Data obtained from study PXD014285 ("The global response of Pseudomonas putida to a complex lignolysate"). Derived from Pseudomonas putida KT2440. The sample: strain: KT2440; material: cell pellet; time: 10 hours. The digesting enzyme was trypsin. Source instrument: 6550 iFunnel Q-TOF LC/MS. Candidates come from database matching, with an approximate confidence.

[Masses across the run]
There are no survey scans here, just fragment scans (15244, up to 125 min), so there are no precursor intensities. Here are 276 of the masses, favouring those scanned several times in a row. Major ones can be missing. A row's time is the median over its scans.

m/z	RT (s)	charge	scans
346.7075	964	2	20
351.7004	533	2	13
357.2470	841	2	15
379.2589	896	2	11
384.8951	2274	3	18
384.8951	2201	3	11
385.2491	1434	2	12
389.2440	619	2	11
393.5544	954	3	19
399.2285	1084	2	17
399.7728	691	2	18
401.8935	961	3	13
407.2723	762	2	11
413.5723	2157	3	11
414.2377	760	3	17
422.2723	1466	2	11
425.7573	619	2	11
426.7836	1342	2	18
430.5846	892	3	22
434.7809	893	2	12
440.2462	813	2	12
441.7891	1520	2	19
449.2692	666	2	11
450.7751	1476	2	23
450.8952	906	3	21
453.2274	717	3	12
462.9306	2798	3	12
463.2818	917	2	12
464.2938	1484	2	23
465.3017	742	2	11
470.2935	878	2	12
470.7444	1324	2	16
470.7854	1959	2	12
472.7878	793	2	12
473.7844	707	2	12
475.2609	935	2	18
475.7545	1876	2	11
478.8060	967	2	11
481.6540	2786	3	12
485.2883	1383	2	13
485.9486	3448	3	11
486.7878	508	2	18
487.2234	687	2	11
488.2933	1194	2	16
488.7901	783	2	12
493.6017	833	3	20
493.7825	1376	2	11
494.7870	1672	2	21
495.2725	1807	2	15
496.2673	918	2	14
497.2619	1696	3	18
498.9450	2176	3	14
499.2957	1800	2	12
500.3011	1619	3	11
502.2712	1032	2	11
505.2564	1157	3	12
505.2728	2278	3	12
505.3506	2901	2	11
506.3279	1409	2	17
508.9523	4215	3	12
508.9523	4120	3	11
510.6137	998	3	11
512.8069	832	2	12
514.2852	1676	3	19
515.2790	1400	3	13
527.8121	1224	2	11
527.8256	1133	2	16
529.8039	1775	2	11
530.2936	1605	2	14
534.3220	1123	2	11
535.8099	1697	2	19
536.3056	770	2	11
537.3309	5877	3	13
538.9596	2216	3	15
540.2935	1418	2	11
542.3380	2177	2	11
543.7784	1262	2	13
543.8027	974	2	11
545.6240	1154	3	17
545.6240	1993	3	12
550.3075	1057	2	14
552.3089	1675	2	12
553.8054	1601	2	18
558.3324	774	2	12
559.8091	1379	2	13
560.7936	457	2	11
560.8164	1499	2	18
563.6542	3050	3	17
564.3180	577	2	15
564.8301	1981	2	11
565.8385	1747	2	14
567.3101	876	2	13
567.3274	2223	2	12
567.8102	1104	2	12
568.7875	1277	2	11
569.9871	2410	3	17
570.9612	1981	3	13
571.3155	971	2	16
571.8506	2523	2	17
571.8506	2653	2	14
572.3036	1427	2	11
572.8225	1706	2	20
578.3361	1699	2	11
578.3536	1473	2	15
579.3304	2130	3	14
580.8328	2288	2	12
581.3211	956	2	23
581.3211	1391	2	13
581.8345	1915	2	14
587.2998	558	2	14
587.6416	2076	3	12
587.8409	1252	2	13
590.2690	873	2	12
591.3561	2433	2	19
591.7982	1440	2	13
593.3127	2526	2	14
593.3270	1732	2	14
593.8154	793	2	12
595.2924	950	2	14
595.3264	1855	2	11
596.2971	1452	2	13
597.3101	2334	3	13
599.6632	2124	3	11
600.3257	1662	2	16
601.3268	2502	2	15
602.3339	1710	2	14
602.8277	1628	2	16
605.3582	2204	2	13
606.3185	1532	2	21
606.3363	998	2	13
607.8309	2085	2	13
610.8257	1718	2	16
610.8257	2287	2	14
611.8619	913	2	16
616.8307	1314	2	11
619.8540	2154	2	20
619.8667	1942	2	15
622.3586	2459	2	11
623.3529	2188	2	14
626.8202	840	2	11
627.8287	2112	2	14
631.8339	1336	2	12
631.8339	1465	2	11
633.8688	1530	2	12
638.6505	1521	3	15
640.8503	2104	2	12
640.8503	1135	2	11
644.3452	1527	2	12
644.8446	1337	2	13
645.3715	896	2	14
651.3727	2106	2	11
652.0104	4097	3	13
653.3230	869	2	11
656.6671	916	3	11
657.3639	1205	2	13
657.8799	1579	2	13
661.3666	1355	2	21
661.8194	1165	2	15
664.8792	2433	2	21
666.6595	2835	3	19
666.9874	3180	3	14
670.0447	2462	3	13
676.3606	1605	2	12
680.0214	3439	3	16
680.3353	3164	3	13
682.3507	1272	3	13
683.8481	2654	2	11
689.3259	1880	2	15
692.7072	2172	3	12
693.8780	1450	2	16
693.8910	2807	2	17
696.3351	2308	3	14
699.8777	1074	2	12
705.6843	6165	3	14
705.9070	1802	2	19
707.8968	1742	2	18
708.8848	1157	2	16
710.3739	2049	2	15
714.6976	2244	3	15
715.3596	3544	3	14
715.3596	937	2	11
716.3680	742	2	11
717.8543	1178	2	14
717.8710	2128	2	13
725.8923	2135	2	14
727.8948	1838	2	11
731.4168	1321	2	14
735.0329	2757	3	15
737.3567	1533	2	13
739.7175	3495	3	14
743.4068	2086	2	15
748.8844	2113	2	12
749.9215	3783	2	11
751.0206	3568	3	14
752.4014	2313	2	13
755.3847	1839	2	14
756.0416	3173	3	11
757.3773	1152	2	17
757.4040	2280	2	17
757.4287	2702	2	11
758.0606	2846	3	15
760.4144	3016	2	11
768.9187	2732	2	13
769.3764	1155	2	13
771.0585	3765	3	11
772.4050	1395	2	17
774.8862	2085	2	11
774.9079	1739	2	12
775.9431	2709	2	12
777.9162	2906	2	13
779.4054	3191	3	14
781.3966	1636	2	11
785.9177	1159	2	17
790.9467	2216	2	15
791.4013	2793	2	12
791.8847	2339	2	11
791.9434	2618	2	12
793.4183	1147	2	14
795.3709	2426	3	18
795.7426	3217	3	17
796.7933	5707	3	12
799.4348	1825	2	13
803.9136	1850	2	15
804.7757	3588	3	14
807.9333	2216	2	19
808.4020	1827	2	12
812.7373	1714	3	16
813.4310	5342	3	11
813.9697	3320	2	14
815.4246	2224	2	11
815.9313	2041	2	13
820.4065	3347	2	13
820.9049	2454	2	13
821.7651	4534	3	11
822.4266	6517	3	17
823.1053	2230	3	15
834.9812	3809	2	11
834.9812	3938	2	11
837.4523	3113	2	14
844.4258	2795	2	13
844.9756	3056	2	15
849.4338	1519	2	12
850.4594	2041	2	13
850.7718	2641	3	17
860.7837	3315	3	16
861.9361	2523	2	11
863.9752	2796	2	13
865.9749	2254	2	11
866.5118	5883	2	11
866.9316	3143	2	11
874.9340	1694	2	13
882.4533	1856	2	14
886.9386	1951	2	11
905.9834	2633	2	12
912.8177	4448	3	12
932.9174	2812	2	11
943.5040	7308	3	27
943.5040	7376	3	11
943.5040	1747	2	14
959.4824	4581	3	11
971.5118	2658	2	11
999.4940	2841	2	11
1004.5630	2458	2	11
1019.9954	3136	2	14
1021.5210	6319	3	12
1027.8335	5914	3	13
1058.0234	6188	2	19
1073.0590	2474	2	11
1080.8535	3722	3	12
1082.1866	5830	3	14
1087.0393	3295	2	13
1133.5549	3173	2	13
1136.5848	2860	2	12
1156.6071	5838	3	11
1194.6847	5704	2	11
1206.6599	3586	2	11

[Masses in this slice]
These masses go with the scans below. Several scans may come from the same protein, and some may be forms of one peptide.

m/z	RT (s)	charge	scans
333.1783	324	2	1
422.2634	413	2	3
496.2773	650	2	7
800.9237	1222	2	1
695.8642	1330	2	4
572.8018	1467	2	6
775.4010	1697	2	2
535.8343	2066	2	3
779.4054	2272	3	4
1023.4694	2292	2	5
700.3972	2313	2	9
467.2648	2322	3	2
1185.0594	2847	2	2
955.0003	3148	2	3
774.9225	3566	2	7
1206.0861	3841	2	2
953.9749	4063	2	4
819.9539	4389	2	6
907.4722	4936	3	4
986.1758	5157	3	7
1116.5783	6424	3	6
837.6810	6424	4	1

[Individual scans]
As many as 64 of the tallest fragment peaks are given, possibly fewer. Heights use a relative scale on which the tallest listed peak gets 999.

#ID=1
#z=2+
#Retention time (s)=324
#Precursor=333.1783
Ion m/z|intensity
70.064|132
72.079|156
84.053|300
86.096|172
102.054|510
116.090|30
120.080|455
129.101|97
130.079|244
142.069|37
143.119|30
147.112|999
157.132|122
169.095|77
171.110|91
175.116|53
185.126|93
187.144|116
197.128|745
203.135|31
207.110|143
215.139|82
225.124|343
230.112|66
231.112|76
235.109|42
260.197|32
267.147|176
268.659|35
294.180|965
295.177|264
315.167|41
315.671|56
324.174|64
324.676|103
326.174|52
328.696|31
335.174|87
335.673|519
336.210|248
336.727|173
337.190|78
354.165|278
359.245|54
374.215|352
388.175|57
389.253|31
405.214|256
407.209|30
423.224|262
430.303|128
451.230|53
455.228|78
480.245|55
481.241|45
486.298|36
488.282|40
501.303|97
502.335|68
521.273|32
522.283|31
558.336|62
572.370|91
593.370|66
Candidate sequences: unidentified

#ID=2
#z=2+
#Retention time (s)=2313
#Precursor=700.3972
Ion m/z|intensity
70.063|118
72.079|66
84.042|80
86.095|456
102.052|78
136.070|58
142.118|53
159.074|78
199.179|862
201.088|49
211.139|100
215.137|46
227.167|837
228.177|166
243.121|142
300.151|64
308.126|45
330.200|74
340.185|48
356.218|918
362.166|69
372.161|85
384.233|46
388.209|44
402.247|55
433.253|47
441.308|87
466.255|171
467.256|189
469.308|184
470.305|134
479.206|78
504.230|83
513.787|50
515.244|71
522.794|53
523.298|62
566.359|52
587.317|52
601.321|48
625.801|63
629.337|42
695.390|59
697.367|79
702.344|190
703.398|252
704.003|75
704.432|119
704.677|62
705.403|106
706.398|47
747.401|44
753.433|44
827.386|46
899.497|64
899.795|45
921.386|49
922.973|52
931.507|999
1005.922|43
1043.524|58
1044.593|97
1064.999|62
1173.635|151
Candidate sequences: {"LLELPEGFVVQR": 0.65, "LLEIPEGFVVQR": 0.35}
Leucine and isoleucine cannot be told apart here.
Source protein: 2-oxoglutarate dehydrogenase E1 component (sucA, Q88FA9)
Identified fragments (first sequence): y3 +VQR = 402.247, y6 +GFV = 705.403, y8 +PE = 931.507, y8^2 = 466.255, y9 +L = 1044.593, y9^2 = 522.794, y10 +E = 1173.635, y10^2 = 587.317, b3 +LLE = 356.218, b4 +L = 469.308, b5 +P = 566.359, b6 +E = 695.390, b8 +GF = 899.497, y9-H2O^2 = 513.787, a2 = 199.179, a4 = 441.308, int. ELP = 340.185, Imm-P = 70.063, Imm-V = 72.079, Imm-L/I = 86.095, y9^2 iso1 = 523.298

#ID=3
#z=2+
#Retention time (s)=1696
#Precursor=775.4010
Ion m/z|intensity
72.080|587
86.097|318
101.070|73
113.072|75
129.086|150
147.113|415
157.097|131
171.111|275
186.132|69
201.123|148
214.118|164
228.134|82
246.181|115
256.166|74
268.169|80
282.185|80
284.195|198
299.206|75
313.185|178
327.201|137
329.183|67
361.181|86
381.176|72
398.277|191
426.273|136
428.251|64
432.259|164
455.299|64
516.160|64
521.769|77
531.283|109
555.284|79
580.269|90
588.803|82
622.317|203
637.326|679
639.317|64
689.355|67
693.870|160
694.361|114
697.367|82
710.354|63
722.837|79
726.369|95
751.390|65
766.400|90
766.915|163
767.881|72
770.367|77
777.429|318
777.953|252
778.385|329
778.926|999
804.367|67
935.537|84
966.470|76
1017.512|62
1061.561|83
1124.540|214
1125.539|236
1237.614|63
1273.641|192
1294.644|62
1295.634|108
Candidate sequences: {"VGVGLGTNYEQWVK": 0.99}
Source protein: Periplasmic cystine-binding protein (fliY, Q88RA6)
Identified fragments: y1 +K = 147.113, y2 +V = 246.181, y3 +W = 432.259, y5 +EQ = 689.355, y7 +NY = 966.470, y9 +GT = 1124.540, y10 +L = 1237.614, y11 +G = 1294.644, y12^2 +V = 697.367, b2 +VG = 157.097, b3 +V = 256.166, b4 +G = 313.185, b5 +L = 426.273, y11-NH3^2 = 639.317, a5 = 398.277, parent-H2O^2 = 766.400, int. GVG = 214.118, int. GLG = 228.134, int. GVGL = 327.201, int. GLGT = 329.183, Imm-V = 72.080, Imm-L/I = 86.097, Imm-Q = 101.070, y9 iso1 = 1125.539

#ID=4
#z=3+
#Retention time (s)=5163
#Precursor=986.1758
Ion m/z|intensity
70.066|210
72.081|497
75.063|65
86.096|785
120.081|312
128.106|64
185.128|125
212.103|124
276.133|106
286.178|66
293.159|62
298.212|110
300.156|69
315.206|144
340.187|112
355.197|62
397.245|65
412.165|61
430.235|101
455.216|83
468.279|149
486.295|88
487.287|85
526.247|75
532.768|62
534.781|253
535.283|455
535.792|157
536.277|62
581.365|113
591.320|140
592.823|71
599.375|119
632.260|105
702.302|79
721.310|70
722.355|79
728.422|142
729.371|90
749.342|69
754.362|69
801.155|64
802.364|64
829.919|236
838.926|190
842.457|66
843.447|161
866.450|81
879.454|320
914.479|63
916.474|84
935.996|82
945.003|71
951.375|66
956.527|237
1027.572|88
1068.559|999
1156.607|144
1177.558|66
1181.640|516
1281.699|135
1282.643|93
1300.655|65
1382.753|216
Candidate sequences: {"LAISTLEDLAEGSFQTVIPEIDAIDPAK": 0.99}
Source protein: 2-oxoglutarate dehydrogenase E1 component (sucA, Q88FA9)
Identified fragments: y3 +PAK = 315.206, y4 +D = 430.235, y7 +DAI = 729.371, y8 +I = 842.457, y10 +PE = 1068.559, y10^2 = 534.781, y11 +I = 1181.640, y11^2 = 591.320, b2 +LA = 185.128, b3 +I = 298.212, b5 +ST = 486.295, b6 +L = 599.375, b7 +E = 728.422, b8 +D = 843.447, b9 +L = 956.527, b10 +A = 1027.572, b11 +E = 1156.607, b13 +GS = 1300.655, b5-H2O = 468.279, b6-H2O = 581.365, b13-H2O = 1282.643, int. FQ = 276.133, int. DLA = 300.156, int. IPE = 340.187, int. PEID = 455.216, int. PEIDA = 526.247, Imm-P = 70.066, Imm-V = 72.081, Imm-L/I = 86.096, Imm-F = 120.081

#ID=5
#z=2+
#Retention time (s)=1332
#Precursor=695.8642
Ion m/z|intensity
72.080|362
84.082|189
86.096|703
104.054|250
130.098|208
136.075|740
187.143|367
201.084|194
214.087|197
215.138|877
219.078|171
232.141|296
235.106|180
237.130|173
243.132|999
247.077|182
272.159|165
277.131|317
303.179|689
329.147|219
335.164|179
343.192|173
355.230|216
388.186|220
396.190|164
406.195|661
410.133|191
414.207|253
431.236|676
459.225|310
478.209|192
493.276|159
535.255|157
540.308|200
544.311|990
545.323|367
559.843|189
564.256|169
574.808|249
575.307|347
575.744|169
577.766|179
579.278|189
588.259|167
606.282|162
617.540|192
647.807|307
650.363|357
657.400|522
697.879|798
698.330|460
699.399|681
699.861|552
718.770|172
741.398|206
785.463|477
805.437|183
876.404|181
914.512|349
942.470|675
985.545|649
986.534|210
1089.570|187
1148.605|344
Candidate sequences: {"ELYAEQLIQAGR": 0.99}
Source protein: 2-oxoglutarate dehydrogenase E1 component (sucA, Q88FA9)
Identified fragments: y2 +GR = 232.141, y3 +A = 303.179, y4 +Q = 431.236, y6 +LI = 657.400, y7 +Q = 785.463, y8 +E = 914.512, y9 +A = 985.545, y9^2 = 493.276, y10 +Y = 1148.605, y10^2 = 574.808, b2 +EL = 243.132, b3 +Y = 406.195, b5 +AE = 606.282, y4-NH3 = 414.207, b3-H2O = 388.186, b4-H2O = 459.225, b5-H2O = 588.259, a2 = 215.138, int. YA = 235.106, int. AEQ = 329.147, Imm-L/I = 86.096, Imm-Y = 136.075, y10^2 iso1 = 575.307

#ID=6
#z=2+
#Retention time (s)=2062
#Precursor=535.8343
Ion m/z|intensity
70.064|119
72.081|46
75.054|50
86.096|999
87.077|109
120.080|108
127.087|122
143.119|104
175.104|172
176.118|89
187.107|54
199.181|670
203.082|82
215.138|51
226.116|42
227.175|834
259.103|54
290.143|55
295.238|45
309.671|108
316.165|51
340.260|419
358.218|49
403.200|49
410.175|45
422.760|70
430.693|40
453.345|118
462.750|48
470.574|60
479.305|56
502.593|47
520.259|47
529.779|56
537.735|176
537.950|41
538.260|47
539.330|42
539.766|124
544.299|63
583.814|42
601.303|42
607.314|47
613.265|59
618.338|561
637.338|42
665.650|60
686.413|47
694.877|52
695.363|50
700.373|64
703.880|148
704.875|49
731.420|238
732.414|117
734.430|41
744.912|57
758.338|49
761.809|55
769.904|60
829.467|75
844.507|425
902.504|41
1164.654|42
Candidate sequences: {"LIILPQAFR": 0.90}
Source protein: Glutamate/aspartate import permease protein GltK (gltK, Q88NY4)
Identified fragments: y5 = 618.338, y5^2 = 309.671, y6 +L = 731.420, y7 +I = 844.507, y7^2 = 422.760, y8^2 +I = 479.305, b2 +LI = 227.175, b3 +I = 340.260, b4 +L = 453.345, y5-NH3 = 601.303, a2 = 199.181, Imm-P = 70.064, Imm-L/I = 86.096, Imm-F = 120.080

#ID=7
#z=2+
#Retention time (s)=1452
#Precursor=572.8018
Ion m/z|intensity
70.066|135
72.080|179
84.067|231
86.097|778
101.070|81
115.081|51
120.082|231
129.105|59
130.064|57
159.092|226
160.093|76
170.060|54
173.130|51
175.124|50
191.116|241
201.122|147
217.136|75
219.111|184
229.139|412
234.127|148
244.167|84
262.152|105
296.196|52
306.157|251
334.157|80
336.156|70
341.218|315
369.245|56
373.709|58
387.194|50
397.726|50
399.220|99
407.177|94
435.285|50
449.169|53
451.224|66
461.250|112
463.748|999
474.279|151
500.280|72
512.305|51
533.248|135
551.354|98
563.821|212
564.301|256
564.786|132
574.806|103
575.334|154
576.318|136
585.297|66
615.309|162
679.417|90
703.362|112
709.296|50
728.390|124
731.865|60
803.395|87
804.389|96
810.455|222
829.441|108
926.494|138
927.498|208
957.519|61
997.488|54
Candidate sequences: {"AFPTIDLPDR": 0.99}
Source protein: 2-isopropylmalate synthase (leuA, Q88P28)
Identified fragments: y3 +PDR = 387.194, y4 +L = 500.280, y5 +D = 615.309, y6 +I = 728.390, y7 +T = 829.441, y8 +P = 926.494, y8^2 = 463.748, b2 +AF = 219.111, a2 = 191.116, Imm-P = 70.066, Imm-L/I = 86.097, Imm-F = 120.082
Likely interfering peptide: WFMQPIPPK [z=2] - y3 = 341.218, y5 = 551.354, y7 = 810.455, y8 = 957.519, b8 = 997.488

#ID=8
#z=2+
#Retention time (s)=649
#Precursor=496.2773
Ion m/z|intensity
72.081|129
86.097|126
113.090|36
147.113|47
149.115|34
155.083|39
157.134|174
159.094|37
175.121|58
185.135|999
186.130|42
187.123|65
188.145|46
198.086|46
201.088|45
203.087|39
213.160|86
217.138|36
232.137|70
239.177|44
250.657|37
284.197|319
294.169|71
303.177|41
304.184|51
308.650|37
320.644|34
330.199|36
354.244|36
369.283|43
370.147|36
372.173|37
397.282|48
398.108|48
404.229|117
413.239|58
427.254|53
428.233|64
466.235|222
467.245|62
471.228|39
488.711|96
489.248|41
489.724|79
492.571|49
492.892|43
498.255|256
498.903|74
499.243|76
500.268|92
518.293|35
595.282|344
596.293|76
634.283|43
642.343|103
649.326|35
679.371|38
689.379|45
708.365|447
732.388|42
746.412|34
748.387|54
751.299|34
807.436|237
Candidate sequences: {"ALVLEYAGR": 0.99}
Source protein: 2-oxoglutarate dehydrogenase E1 component (sucA, Q88FA9)
Identified fragments: y1 +R = 175.121, y2 +G = 232.137, y3 +A = 303.177, y4 +Y = 466.235, y5 +E = 595.282, y6 +L = 708.365, y7 +V = 807.436, y7^2 = 404.229, b3 +ALV = 284.197, b4 +L = 397.282, b6 +EY = 689.379, a2 = 157.134, a4 = 369.283, Imm-V = 72.081, Imm-L/I = 86.097

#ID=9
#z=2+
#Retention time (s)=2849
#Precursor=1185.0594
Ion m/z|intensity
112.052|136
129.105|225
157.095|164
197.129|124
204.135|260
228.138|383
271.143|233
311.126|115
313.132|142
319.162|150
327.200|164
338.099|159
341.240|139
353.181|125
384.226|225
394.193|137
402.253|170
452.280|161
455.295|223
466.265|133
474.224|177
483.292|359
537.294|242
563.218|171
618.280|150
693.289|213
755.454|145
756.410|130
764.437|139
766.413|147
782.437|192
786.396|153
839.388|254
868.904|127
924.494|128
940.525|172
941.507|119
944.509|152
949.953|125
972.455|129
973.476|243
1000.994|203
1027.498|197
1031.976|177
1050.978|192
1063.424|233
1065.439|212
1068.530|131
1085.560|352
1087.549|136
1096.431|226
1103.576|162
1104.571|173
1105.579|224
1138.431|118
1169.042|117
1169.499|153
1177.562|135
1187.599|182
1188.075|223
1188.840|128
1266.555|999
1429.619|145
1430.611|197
Candidate sequences: {"GVINVGLEGTYPPFSFQDEN(+0.98)GK": 0.60}
Source protein: Periplasmic cystine-binding protein (fliY, Q88RA6), if the peptide is right
Identified fragments: y2 +GK = 204.135, y3 +N(+0.98) = 319.162, y10 = 1169.499, y11 +P = 1266.555, y12 +Y = 1429.619, b2 +GV = 157.095, b4 +IN = 384.226, b5 +V = 483.292, b8 +GLE = 782.437, b10 +GT = 940.525, b11 +Y = 1103.576, b5-NH3 = 466.265, b8-H2O = 764.437, b11-H2O = 1085.560, a2 = 129.105, a5 = 455.295, int. VIN = 327.200, b11 iso1 = 1104.571, b11 iso2 = 1105.579, y12 iso1 = 1430.611

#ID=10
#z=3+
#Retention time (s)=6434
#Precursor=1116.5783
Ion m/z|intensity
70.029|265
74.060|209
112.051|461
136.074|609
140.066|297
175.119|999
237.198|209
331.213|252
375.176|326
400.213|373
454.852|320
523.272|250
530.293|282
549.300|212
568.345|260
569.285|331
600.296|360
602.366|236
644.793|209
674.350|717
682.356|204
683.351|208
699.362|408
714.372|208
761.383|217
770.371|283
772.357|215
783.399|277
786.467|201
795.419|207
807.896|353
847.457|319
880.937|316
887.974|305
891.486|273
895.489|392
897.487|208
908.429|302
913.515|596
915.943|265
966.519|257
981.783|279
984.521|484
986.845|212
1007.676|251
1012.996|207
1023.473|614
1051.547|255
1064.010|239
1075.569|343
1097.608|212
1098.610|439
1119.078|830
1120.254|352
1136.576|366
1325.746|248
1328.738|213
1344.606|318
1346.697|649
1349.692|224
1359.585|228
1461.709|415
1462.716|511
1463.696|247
Candidate sequences: {"TGNVDLVTLALNLYTQGIDPLLDFSDIDGVR": 0.90}
Source protein: 2-isopropylmalate synthase (leuA, Q88P28)
Identified fragments: y1 +R = 175.119, y3 +GV = 331.213, y6 +DID = 674.350, y7 +S = 761.383, y8 +F = 908.429, y9 +D = 1023.473, y10 +L = 1136.576, y12 +PL = 1346.697, y13 +D = 1461.709, b6 = 600.296, b7 +V = 699.362, b9 +TL = 913.515, b10 +A = 984.521, b11 +L = 1097.608, y15-NH3^2 = 807.896, b8-NH3 = 783.399, b9-H2O = 895.489, b10-H2O = 966.519, a1 = 74.060, Imm-Y = 136.074, y13 iso1 = 1462.716

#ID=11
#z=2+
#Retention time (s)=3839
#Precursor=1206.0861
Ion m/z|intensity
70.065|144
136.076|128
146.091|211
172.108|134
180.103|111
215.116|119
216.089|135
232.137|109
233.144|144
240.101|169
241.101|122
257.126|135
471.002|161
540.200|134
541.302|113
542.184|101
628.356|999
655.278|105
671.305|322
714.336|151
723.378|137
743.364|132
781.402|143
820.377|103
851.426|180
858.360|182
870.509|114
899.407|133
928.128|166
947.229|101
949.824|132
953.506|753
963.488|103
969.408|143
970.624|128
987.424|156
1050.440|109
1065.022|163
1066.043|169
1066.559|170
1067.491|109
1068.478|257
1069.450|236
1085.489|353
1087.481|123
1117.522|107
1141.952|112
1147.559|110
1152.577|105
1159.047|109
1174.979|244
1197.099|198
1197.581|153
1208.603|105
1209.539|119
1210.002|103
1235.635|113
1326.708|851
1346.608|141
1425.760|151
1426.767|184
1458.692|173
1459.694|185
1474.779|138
Candidate sequences: {"QQDGELWEVPYLPIDPADIGR": 0.90}
Source protein: 2-isopropylmalate synthase (leuA, Q88P28)
Identified fragments: y2 +GR = 232.137, y7 = 743.364, y9 +PI = 953.506, y12 +PYL = 1326.708, y13 +V = 1425.760, b2 +QQ = 257.126, b6 = 671.305, b9 +WEV = 1085.489, b12 +PYL = 1458.692, y2-NH3 = 215.116, b2-NH3 = 240.101, b5-H2O = 540.200, b8-NH3 = 969.408, b9-H2O = 1067.491, b9-NH3 = 1068.478, parent-H2O^2 = 1197.099, parent-NH3^2 = 1197.581, Imm-P = 70.065, Imm-Y = 136.076, y13 iso1 = 1426.767, b12 iso1 = 1459.694

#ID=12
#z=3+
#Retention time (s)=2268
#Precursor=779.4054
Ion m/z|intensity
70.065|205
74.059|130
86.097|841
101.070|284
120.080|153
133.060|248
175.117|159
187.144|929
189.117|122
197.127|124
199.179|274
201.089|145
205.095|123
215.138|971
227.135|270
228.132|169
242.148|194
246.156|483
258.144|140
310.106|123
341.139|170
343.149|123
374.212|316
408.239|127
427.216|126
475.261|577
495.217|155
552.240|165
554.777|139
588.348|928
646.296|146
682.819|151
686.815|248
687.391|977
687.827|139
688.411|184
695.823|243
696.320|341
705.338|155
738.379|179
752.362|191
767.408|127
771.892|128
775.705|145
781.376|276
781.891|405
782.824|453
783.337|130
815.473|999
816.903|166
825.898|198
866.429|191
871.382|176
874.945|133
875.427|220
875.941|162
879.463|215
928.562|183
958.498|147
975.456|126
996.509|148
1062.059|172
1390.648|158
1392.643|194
Candidate sequences: {"TLIEDGHIPDDTTIQVLTQAR": 0.90}
Source protein: 2-isopropylmalate synthase (leuA, Q88P28)
Identified fragments: y1 +R = 175.117, y2 +A = 246.156, y3 +Q = 374.212, y4 +T = 475.261, y5 +L = 588.348, y7 +QV = 815.473, y7^2 = 408.239, y8 +I = 928.562, b2 +TL = 215.138, b8 = 879.463, b16^2 = 874.945, b2-H2O = 197.127, b9-H2O = 958.498, b13-H2O = 1390.648, b13-H2O^2 = 695.823, b14-H2O^2 = 752.362, b15-NH3^2 = 816.903, b16-NH3^2 = 866.429, a1 = 74.059, a2 = 187.144, int. QV = 228.132, int. IQ = 242.148, Imm-P = 70.065, Imm-L/I = 86.097, Imm-Q = 101.070, b13-H2O^2 iso1 = 696.320

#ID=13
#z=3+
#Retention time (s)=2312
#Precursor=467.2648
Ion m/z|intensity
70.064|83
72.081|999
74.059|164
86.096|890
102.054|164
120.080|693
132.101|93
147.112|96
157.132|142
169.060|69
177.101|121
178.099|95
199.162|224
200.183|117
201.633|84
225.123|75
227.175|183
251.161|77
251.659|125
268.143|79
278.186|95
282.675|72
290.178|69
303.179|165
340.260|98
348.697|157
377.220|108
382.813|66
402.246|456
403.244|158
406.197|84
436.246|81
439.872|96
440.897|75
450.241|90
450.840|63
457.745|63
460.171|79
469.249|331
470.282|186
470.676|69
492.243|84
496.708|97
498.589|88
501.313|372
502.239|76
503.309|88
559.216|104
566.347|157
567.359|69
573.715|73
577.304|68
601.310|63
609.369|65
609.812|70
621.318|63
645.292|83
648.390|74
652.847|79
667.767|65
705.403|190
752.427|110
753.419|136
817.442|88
Candidate sequences: {"LLELPEGFVVQR": 0.65, "LLEIPEGFVVQR": 0.35}
Leucine and isoleucine cannot be told apart here.
Source protein: 2-oxoglutarate dehydrogenase E1 component (sucA, Q88FA9)
Identified fragments (first sequence): y2 +QR = 303.179, y3 +V = 402.246, y4 +V = 501.313, y4^2 = 251.161, y5 +F = 648.390, y6 +G = 705.403, b2 +LL = 227.175, b5 +ELP = 566.347, b7 +EG = 752.427, y8-NH3^2 = 457.745, Imm-P = 70.064, Imm-V = 72.081, Imm-L/I = 86.096, Imm-E = 102.054, Imm-F = 120.080

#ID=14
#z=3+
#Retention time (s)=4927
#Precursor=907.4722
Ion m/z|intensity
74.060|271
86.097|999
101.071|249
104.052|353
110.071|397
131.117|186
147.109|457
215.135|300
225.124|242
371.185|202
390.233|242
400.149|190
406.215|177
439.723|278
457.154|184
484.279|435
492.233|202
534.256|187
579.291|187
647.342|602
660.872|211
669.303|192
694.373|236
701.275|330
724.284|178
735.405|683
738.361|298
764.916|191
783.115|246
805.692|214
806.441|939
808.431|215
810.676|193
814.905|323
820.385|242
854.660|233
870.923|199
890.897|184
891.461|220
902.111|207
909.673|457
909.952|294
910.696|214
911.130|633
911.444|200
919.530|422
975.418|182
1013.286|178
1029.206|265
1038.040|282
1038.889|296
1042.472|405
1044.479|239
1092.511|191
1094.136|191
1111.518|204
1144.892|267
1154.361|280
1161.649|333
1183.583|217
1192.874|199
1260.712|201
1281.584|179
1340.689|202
Candidate sequences: {"IEQLYPFPEDDLVEILAPYTNLK": 0.90}
Source protein: 2-oxoglutarate dehydrogenase E1 component (sucA, Q88FA9)
Identified fragments: y1^2 +K = 74.060, y6 = 735.405, y7 +A = 806.441, y8 +L = 919.530, y10 +EI = 1161.649, y11 +V = 1260.712, b3 +IEQ = 371.185, b4 +L = 484.279, b5 +Y = 647.342, b7 +PF = 891.461, b2-H2O = 225.124, a2 = 215.135, int. PEDD = 457.154, int. EQLY = 534.256, int. PFPEDD = 701.275, Imm-L/I = 86.097, Imm-Q = 101.071

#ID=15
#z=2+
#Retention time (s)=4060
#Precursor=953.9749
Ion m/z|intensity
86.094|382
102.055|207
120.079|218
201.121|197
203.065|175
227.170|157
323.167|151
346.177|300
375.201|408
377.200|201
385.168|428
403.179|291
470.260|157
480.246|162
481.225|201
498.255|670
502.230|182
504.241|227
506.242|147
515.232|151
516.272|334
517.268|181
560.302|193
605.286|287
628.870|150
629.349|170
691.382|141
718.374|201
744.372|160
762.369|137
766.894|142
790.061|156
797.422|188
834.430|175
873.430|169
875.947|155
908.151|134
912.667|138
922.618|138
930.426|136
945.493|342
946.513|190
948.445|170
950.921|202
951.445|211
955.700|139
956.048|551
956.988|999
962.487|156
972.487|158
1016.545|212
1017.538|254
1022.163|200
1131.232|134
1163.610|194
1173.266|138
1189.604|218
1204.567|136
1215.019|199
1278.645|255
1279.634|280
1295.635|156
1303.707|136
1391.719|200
Candidate sequences: {"SIDSIIDFAQVITEAER": 0.45, "SIDSIIDFAQVLTEAER": 0.45}
Leucine and isoleucine cannot be told apart here.
Source protein: (S)-ureidoglycine aminohydrolase cupin domain-containing protein (PP_5279, Q88CA2)
Identified fragments (first sequence): y3 +AER = 375.201, y4 +E = 504.241, y5 +T = 605.286, y6 +I = 718.374, y8 +QV = 945.493, y9 +A = 1016.545, y10 +F = 1163.610, y11 +D = 1278.645, y12 +I = 1391.719, b2 +SI = 201.121, b4 +DS = 403.179, b5 +I = 516.272, b6 +I = 629.349, b7 +D = 744.372, b9 +FA = 962.487, b11 +QV = 1189.604, b4-H2O = 385.168, b5-H2O = 498.255, b8-H2O = 873.430, Imm-L/I = 86.094, Imm-E = 102.055, Imm-F = 120.079

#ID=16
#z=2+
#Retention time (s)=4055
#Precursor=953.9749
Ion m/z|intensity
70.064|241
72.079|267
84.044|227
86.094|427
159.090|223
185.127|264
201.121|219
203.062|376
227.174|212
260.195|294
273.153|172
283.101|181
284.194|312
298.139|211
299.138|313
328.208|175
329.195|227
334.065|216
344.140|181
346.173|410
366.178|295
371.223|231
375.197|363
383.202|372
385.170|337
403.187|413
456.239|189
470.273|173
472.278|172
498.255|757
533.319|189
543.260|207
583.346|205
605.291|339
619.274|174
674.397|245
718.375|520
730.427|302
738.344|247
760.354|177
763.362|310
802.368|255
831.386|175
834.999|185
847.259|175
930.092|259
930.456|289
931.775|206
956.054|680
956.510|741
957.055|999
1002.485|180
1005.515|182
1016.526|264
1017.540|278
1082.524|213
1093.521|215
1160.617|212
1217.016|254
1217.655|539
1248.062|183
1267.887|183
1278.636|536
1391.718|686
Candidate sequences: {"SIDSIIDFAQVITEAER": 0.45, "SIDSIIDFAQVLTEAER": 0.45}
Leucine and isoleucine cannot be told apart here.
Source protein: (S)-ureidoglycine aminohydrolase cupin domain-containing protein (PP_5279, Q88CA2)
Identified fragments (first sequence): y3 +AER = 375.197, y5 +TE = 605.291, y6 +I = 718.375, y9 +AQV = 1016.526, y11 +DF = 1278.636, y12 +I = 1391.718, b2 +SI = 201.121, b4 +DS = 403.187, b3-H2O = 298.139, b4-H2O = 385.170, b5-H2O = 498.255, Imm-V = 72.079, Imm-E-H2O = 84.044, Imm-L/I = 86.094

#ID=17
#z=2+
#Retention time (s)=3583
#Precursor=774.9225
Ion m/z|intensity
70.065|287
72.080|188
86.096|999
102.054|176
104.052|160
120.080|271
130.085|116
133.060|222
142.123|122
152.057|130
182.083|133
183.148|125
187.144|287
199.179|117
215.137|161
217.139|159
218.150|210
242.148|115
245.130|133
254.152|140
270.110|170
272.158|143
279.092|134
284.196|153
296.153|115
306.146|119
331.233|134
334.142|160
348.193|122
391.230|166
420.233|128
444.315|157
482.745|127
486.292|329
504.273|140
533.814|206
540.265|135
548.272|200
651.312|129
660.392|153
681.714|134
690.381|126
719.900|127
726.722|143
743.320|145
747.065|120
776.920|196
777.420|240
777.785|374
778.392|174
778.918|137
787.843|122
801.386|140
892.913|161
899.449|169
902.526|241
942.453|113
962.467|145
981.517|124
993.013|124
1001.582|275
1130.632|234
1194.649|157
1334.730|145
Candidate sequences: {"LTGFEVELSELLAK": 0.99}
Source protein: Periplasmic cystine-binding protein (fliY, Q88RA6)
Identified fragments: y2 +AK = 218.150, y3 +L = 331.233, y4 +L = 444.315, y6 +SE = 660.392, y8 +EL = 902.526, y9 +V = 1001.582, y10 +E = 1130.632, y12 +GF = 1334.730, b2 +LT = 215.137, b3 +G = 272.158, b5 +FE = 548.272, y1-NH3 = 130.085, b3-H2O = 254.152, a2 = 187.144, int. TGF = 306.146, Imm-V = 72.080, Imm-L/I = 86.096, Imm-E = 102.054, Imm-F = 120.080

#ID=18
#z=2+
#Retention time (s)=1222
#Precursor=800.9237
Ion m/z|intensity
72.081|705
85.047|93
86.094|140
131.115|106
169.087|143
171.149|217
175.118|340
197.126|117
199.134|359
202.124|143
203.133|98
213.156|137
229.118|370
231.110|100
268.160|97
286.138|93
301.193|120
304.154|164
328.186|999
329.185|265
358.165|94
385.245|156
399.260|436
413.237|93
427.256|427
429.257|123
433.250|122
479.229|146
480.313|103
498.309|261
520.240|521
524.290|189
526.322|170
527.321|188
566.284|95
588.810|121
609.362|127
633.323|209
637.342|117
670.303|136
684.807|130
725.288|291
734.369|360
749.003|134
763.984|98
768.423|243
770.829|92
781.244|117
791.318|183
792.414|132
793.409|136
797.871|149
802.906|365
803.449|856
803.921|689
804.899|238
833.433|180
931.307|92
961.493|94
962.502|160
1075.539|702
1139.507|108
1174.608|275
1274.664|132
Candidate sequences: {"LDVVVNQVTISEER": 0.99}
Source protein: Periplasmic cystine-binding protein (fliY, Q88RA6)
Identified fragments: y1 +R = 175.118, y4 +SEE = 520.240, y5 +I = 633.323, y6 +T = 734.369, y7 +V = 833.433, y8 +Q = 961.493, y9 +N = 1075.539, y10 +V = 1174.608, y11^2 +V = 637.342, b2 +LD = 229.118, b3 +V = 328.186, b4 +V = 427.256, b5 +V = 526.322, b7 +NQ = 768.423, a4 = 399.260, parent-NH3^2 = 792.414, int. DVVV = 413.237, Imm-V = 72.081, Imm-L/I = 86.094

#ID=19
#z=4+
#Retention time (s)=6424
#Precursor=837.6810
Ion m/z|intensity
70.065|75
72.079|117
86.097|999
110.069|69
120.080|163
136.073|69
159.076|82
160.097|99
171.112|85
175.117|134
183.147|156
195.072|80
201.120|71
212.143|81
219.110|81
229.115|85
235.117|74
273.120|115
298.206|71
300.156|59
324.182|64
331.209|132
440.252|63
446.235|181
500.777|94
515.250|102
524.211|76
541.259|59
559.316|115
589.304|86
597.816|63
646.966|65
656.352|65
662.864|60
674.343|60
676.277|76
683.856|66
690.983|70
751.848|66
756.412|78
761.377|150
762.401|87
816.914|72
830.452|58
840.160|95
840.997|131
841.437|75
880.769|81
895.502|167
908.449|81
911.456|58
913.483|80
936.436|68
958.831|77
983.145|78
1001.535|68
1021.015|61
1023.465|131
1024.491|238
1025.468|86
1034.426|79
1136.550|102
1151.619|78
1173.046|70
Same neutral mass as scan 10, in a different charge state and at about the same time. The peaks in common include that scan's y1, y3, y6, y7, y8 and y9.
Candidate sequences: {"TGNVDLVTLALNLYTQGIDPLLDFSDIDGVR": 0.90}
Source protein: 2-isopropylmalate synthase (leuA, Q88P28)
Identified fragments: y1 +R = 175.117, y3 +GV = 331.209, y4 +D = 446.235, y5 +I = 559.316, y6 +D = 674.343, y7 +S = 761.377, y8 +F = 908.449, y9 +D = 1023.465, y10 +L = 1136.550, b2 +TG = 159.076, b3 +N = 273.120, b9 = 913.483, b9-H2O = 895.502, int. GI = 171.112, Imm-P = 70.065, Imm-V = 72.079, Imm-L/I = 86.097, Imm-F = 120.080

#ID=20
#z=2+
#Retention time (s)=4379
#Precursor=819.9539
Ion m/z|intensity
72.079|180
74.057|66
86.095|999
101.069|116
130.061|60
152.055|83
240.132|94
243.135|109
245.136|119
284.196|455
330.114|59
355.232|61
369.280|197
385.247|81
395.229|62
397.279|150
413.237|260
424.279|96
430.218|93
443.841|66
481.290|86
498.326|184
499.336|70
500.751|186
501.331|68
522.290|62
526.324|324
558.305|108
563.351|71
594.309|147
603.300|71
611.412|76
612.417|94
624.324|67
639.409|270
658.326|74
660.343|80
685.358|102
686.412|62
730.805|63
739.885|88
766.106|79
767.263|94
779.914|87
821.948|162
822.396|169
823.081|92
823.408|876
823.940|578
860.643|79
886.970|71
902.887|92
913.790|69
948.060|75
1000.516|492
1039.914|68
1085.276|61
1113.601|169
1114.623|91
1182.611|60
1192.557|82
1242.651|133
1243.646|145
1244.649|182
Candidate sequences: {"LGIIEIPAFYLDFK": 0.90}
Source protein: Tail-specific protease prc (prc, Q88M55)
Identified fragments: y4 = 522.290, y5 +Y = 685.358, y8 +PAF = 1000.516, y9 +I = 1113.601, y10 +E = 1242.651, b3 +LGI = 284.196, b4 +I = 397.279, b5 +E = 526.324, b6 +I = 639.409, a5 = 498.326, a6 = 611.412, int. GIIE = 413.237, Imm-L/I = 86.095, y10 iso1 = 1243.646, y10 iso2 = 1244.649

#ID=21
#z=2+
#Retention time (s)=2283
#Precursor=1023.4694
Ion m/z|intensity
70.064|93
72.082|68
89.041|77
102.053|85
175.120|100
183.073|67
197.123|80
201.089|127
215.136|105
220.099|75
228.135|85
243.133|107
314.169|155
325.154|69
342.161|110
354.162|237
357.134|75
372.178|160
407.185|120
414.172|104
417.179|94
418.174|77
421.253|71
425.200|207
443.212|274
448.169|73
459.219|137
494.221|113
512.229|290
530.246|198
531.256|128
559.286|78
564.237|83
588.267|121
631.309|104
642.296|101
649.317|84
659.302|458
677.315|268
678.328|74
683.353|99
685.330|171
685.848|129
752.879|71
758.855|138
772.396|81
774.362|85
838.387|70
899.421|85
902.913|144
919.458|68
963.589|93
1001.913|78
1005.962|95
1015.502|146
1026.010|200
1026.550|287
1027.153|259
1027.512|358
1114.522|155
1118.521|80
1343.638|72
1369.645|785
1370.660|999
Candidate sequences: {"EIEASFPSASQTDFDFVR": 0.99}
Source protein: 2-isopropylmalate synthase (leuA, Q88P28)
Identified fragments: y1 +R = 175.120, y3 +FV = 421.253, y5 +FD = 683.353, y7 +TD = 899.421, y9 +SQ = 1114.522, y12 +PSA = 1369.645, y12^2 = 685.330, y13^2 +F = 758.855, b2 +EI = 243.133, b3 +E = 372.178, b4 +A = 443.212, b5 +S = 530.246, b6 +F = 677.315, b7 +P = 774.362, b3-H2O = 354.162, b4-H2O = 425.200, b5-H2O = 512.229, b6-H2O = 659.302, a1 = 102.053, a2 = 215.136, a6 = 649.317, int. EA = 201.089, int. IEA = 314.169, Imm-P = 70.064, Imm-V = 72.082

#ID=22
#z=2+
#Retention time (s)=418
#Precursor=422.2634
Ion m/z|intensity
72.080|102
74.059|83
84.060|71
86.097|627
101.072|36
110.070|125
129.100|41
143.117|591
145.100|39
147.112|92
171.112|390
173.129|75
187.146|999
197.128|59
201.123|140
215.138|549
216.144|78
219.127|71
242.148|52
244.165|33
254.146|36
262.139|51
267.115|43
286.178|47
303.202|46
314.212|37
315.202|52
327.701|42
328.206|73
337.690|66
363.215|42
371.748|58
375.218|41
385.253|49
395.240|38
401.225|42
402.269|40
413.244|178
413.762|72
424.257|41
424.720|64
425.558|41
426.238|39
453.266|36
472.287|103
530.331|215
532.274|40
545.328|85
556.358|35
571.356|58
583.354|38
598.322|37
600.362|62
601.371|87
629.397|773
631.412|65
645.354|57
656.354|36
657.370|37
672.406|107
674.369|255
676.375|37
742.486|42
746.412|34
Candidate sequences: {"TLVQVGVK": 0.99}
Source protein: 2-isopropylmalate synthase (leuA, Q88P28)
Identified fragments: y1 +K = 147.112, y3 +GV = 303.202, y4 +V = 402.269, y5 +Q = 530.331, y6 +V = 629.397, y6^2 = 315.202, y7 +L = 742.486, y7^2 = 371.748, b2 +TL = 215.138, b3 +V = 314.212, y3-NH3 = 286.178, b2-H2O = 197.128, b4-H2O = 424.257, a1 = 74.059, a2 = 187.146, parent-NH3^2 = 413.762, Imm-V = 72.080, Imm-L/I = 86.097, Imm-Q = 101.072
Likely interfering peptide: VATVSLPR [z=2] - b2 = 171.112, y3 = 385.253, y4 = 472.287, y5 = 571.356, y6 = 672.406

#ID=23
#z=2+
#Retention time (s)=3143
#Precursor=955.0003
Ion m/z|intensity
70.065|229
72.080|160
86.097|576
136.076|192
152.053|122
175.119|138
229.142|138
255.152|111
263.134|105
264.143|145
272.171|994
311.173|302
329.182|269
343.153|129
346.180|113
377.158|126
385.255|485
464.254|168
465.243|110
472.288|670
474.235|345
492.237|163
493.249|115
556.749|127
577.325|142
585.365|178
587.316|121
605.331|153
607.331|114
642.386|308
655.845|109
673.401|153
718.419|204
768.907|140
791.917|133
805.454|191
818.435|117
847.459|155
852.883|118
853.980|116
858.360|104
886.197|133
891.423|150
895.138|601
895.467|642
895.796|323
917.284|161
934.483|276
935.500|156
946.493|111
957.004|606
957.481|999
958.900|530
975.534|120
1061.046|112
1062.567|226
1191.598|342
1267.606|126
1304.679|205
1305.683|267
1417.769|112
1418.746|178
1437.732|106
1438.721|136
Candidate sequences: {"GGITYLLEQEYGISLPR": 0.99}
Source protein: 2-isopropylmalate synthase (leuA, Q88P28)
Identified fragments: y1 +R = 175.119, y2 +P = 272.171, y3 +L = 385.255, y4 +S = 472.288, y5 +I = 585.365, y6 +G = 642.386, y7 +Y = 805.454, y8 +E = 934.483, y9 +Q = 1062.567, y10 +E = 1191.598, y11 +L = 1304.679, y12 +L = 1417.769, b4 = 329.182, b5 +Y = 492.237, b6 +L = 605.331, b7 +L = 718.419, b8 +E = 847.459, b9 +Q = 975.534, b11 +EY = 1267.606, b13 +GI = 1437.732, b4-H2O = 311.173, b5-H2O = 474.235, b6-H2O = 587.316, parent-NH3^2 = 946.493, Imm-P = 70.065, Imm-L/I = 86.097, Imm-Y = 136.076, y11 iso1 = 1305.683

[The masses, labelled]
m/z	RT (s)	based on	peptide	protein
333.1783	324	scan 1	unknown	-
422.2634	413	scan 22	TLVQVGVK	leuA
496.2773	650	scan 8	ALVLEYAGR	sucA
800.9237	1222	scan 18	LDVVVNQVTISEER	fliY
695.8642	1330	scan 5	ELYAEQLIQAGR	sucA
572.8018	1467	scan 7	AFPTIDLPDR	leuA
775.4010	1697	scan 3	VGVGLGTNYEQWVK	fliY
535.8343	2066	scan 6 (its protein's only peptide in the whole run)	LIILPQAFR	gltK (rests on one peptide)
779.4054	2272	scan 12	TLIEDGHIPDDTTIQVLTQAR	leuA
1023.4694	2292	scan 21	EIEASFPSASQTDFDFVR	leuA
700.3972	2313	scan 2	LLELPEGFVVQR (I or L uncertain)	sucA
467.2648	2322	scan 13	LLELPEGFVVQR (I or L uncertain)	sucA
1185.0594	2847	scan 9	GVINVGLEGTYPPFSFQDEN(+0.98)GK (uncertain)	fliY, if the peptide is right
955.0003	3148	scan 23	GGITYLLEQEYGISLPR	leuA
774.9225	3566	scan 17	LTGFEVELSELLAK	fliY
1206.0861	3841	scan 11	QQDGELWEVPYLPIDPADIGR	leuA
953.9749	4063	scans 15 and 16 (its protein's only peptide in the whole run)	SIDSIIDFAQVITEAER (I or L uncertain)	(S)-ureidoglycine aminohydrolase cupin domain-containing protein (Q88CA2) (rests on one peptide)
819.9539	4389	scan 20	LGIIEIPAFYLDFK	prc
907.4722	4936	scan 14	IEQLYPFPEDDLVEILAPYTNLK	sucA
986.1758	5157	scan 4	LAISTLEDLAEGSFQTVIPEIDAIDPAK	sucA
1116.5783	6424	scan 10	TGNVDLVTLALNLYTQGIDPLLDFSDIDGVR	leuA
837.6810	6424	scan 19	TGNVDLVTLALNLYTQGIDPLLDFSDIDGVR	leuA

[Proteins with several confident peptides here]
- Scans 2, 4, 5, 8, 13 and 14: 5 peptides of 2-oxoglutarate dehydrogenase E1 component (sucA, Q88FA9). These scans cover residues 491-502, 569-580, 794-821, 853-875 and 907-915 of its 943 residues.
- Scans 3, 17 and 18: 3 peptides of Periplasmic cystine-binding protein (fliY, Q88RA6). These scans cover residues 60-73, 98-111 and 151-164 of its 264 residues. Scan 9 may belong here too.
- Scans 7, 10, 11, 12, 19, 21, 22 and 23: 7 peptides of 2-isopropylmalate synthase (leuA, Q88P28). These scans cover residues 13-22, 62-108, 280-310, 351-371 and 386-402 of its 557 residues.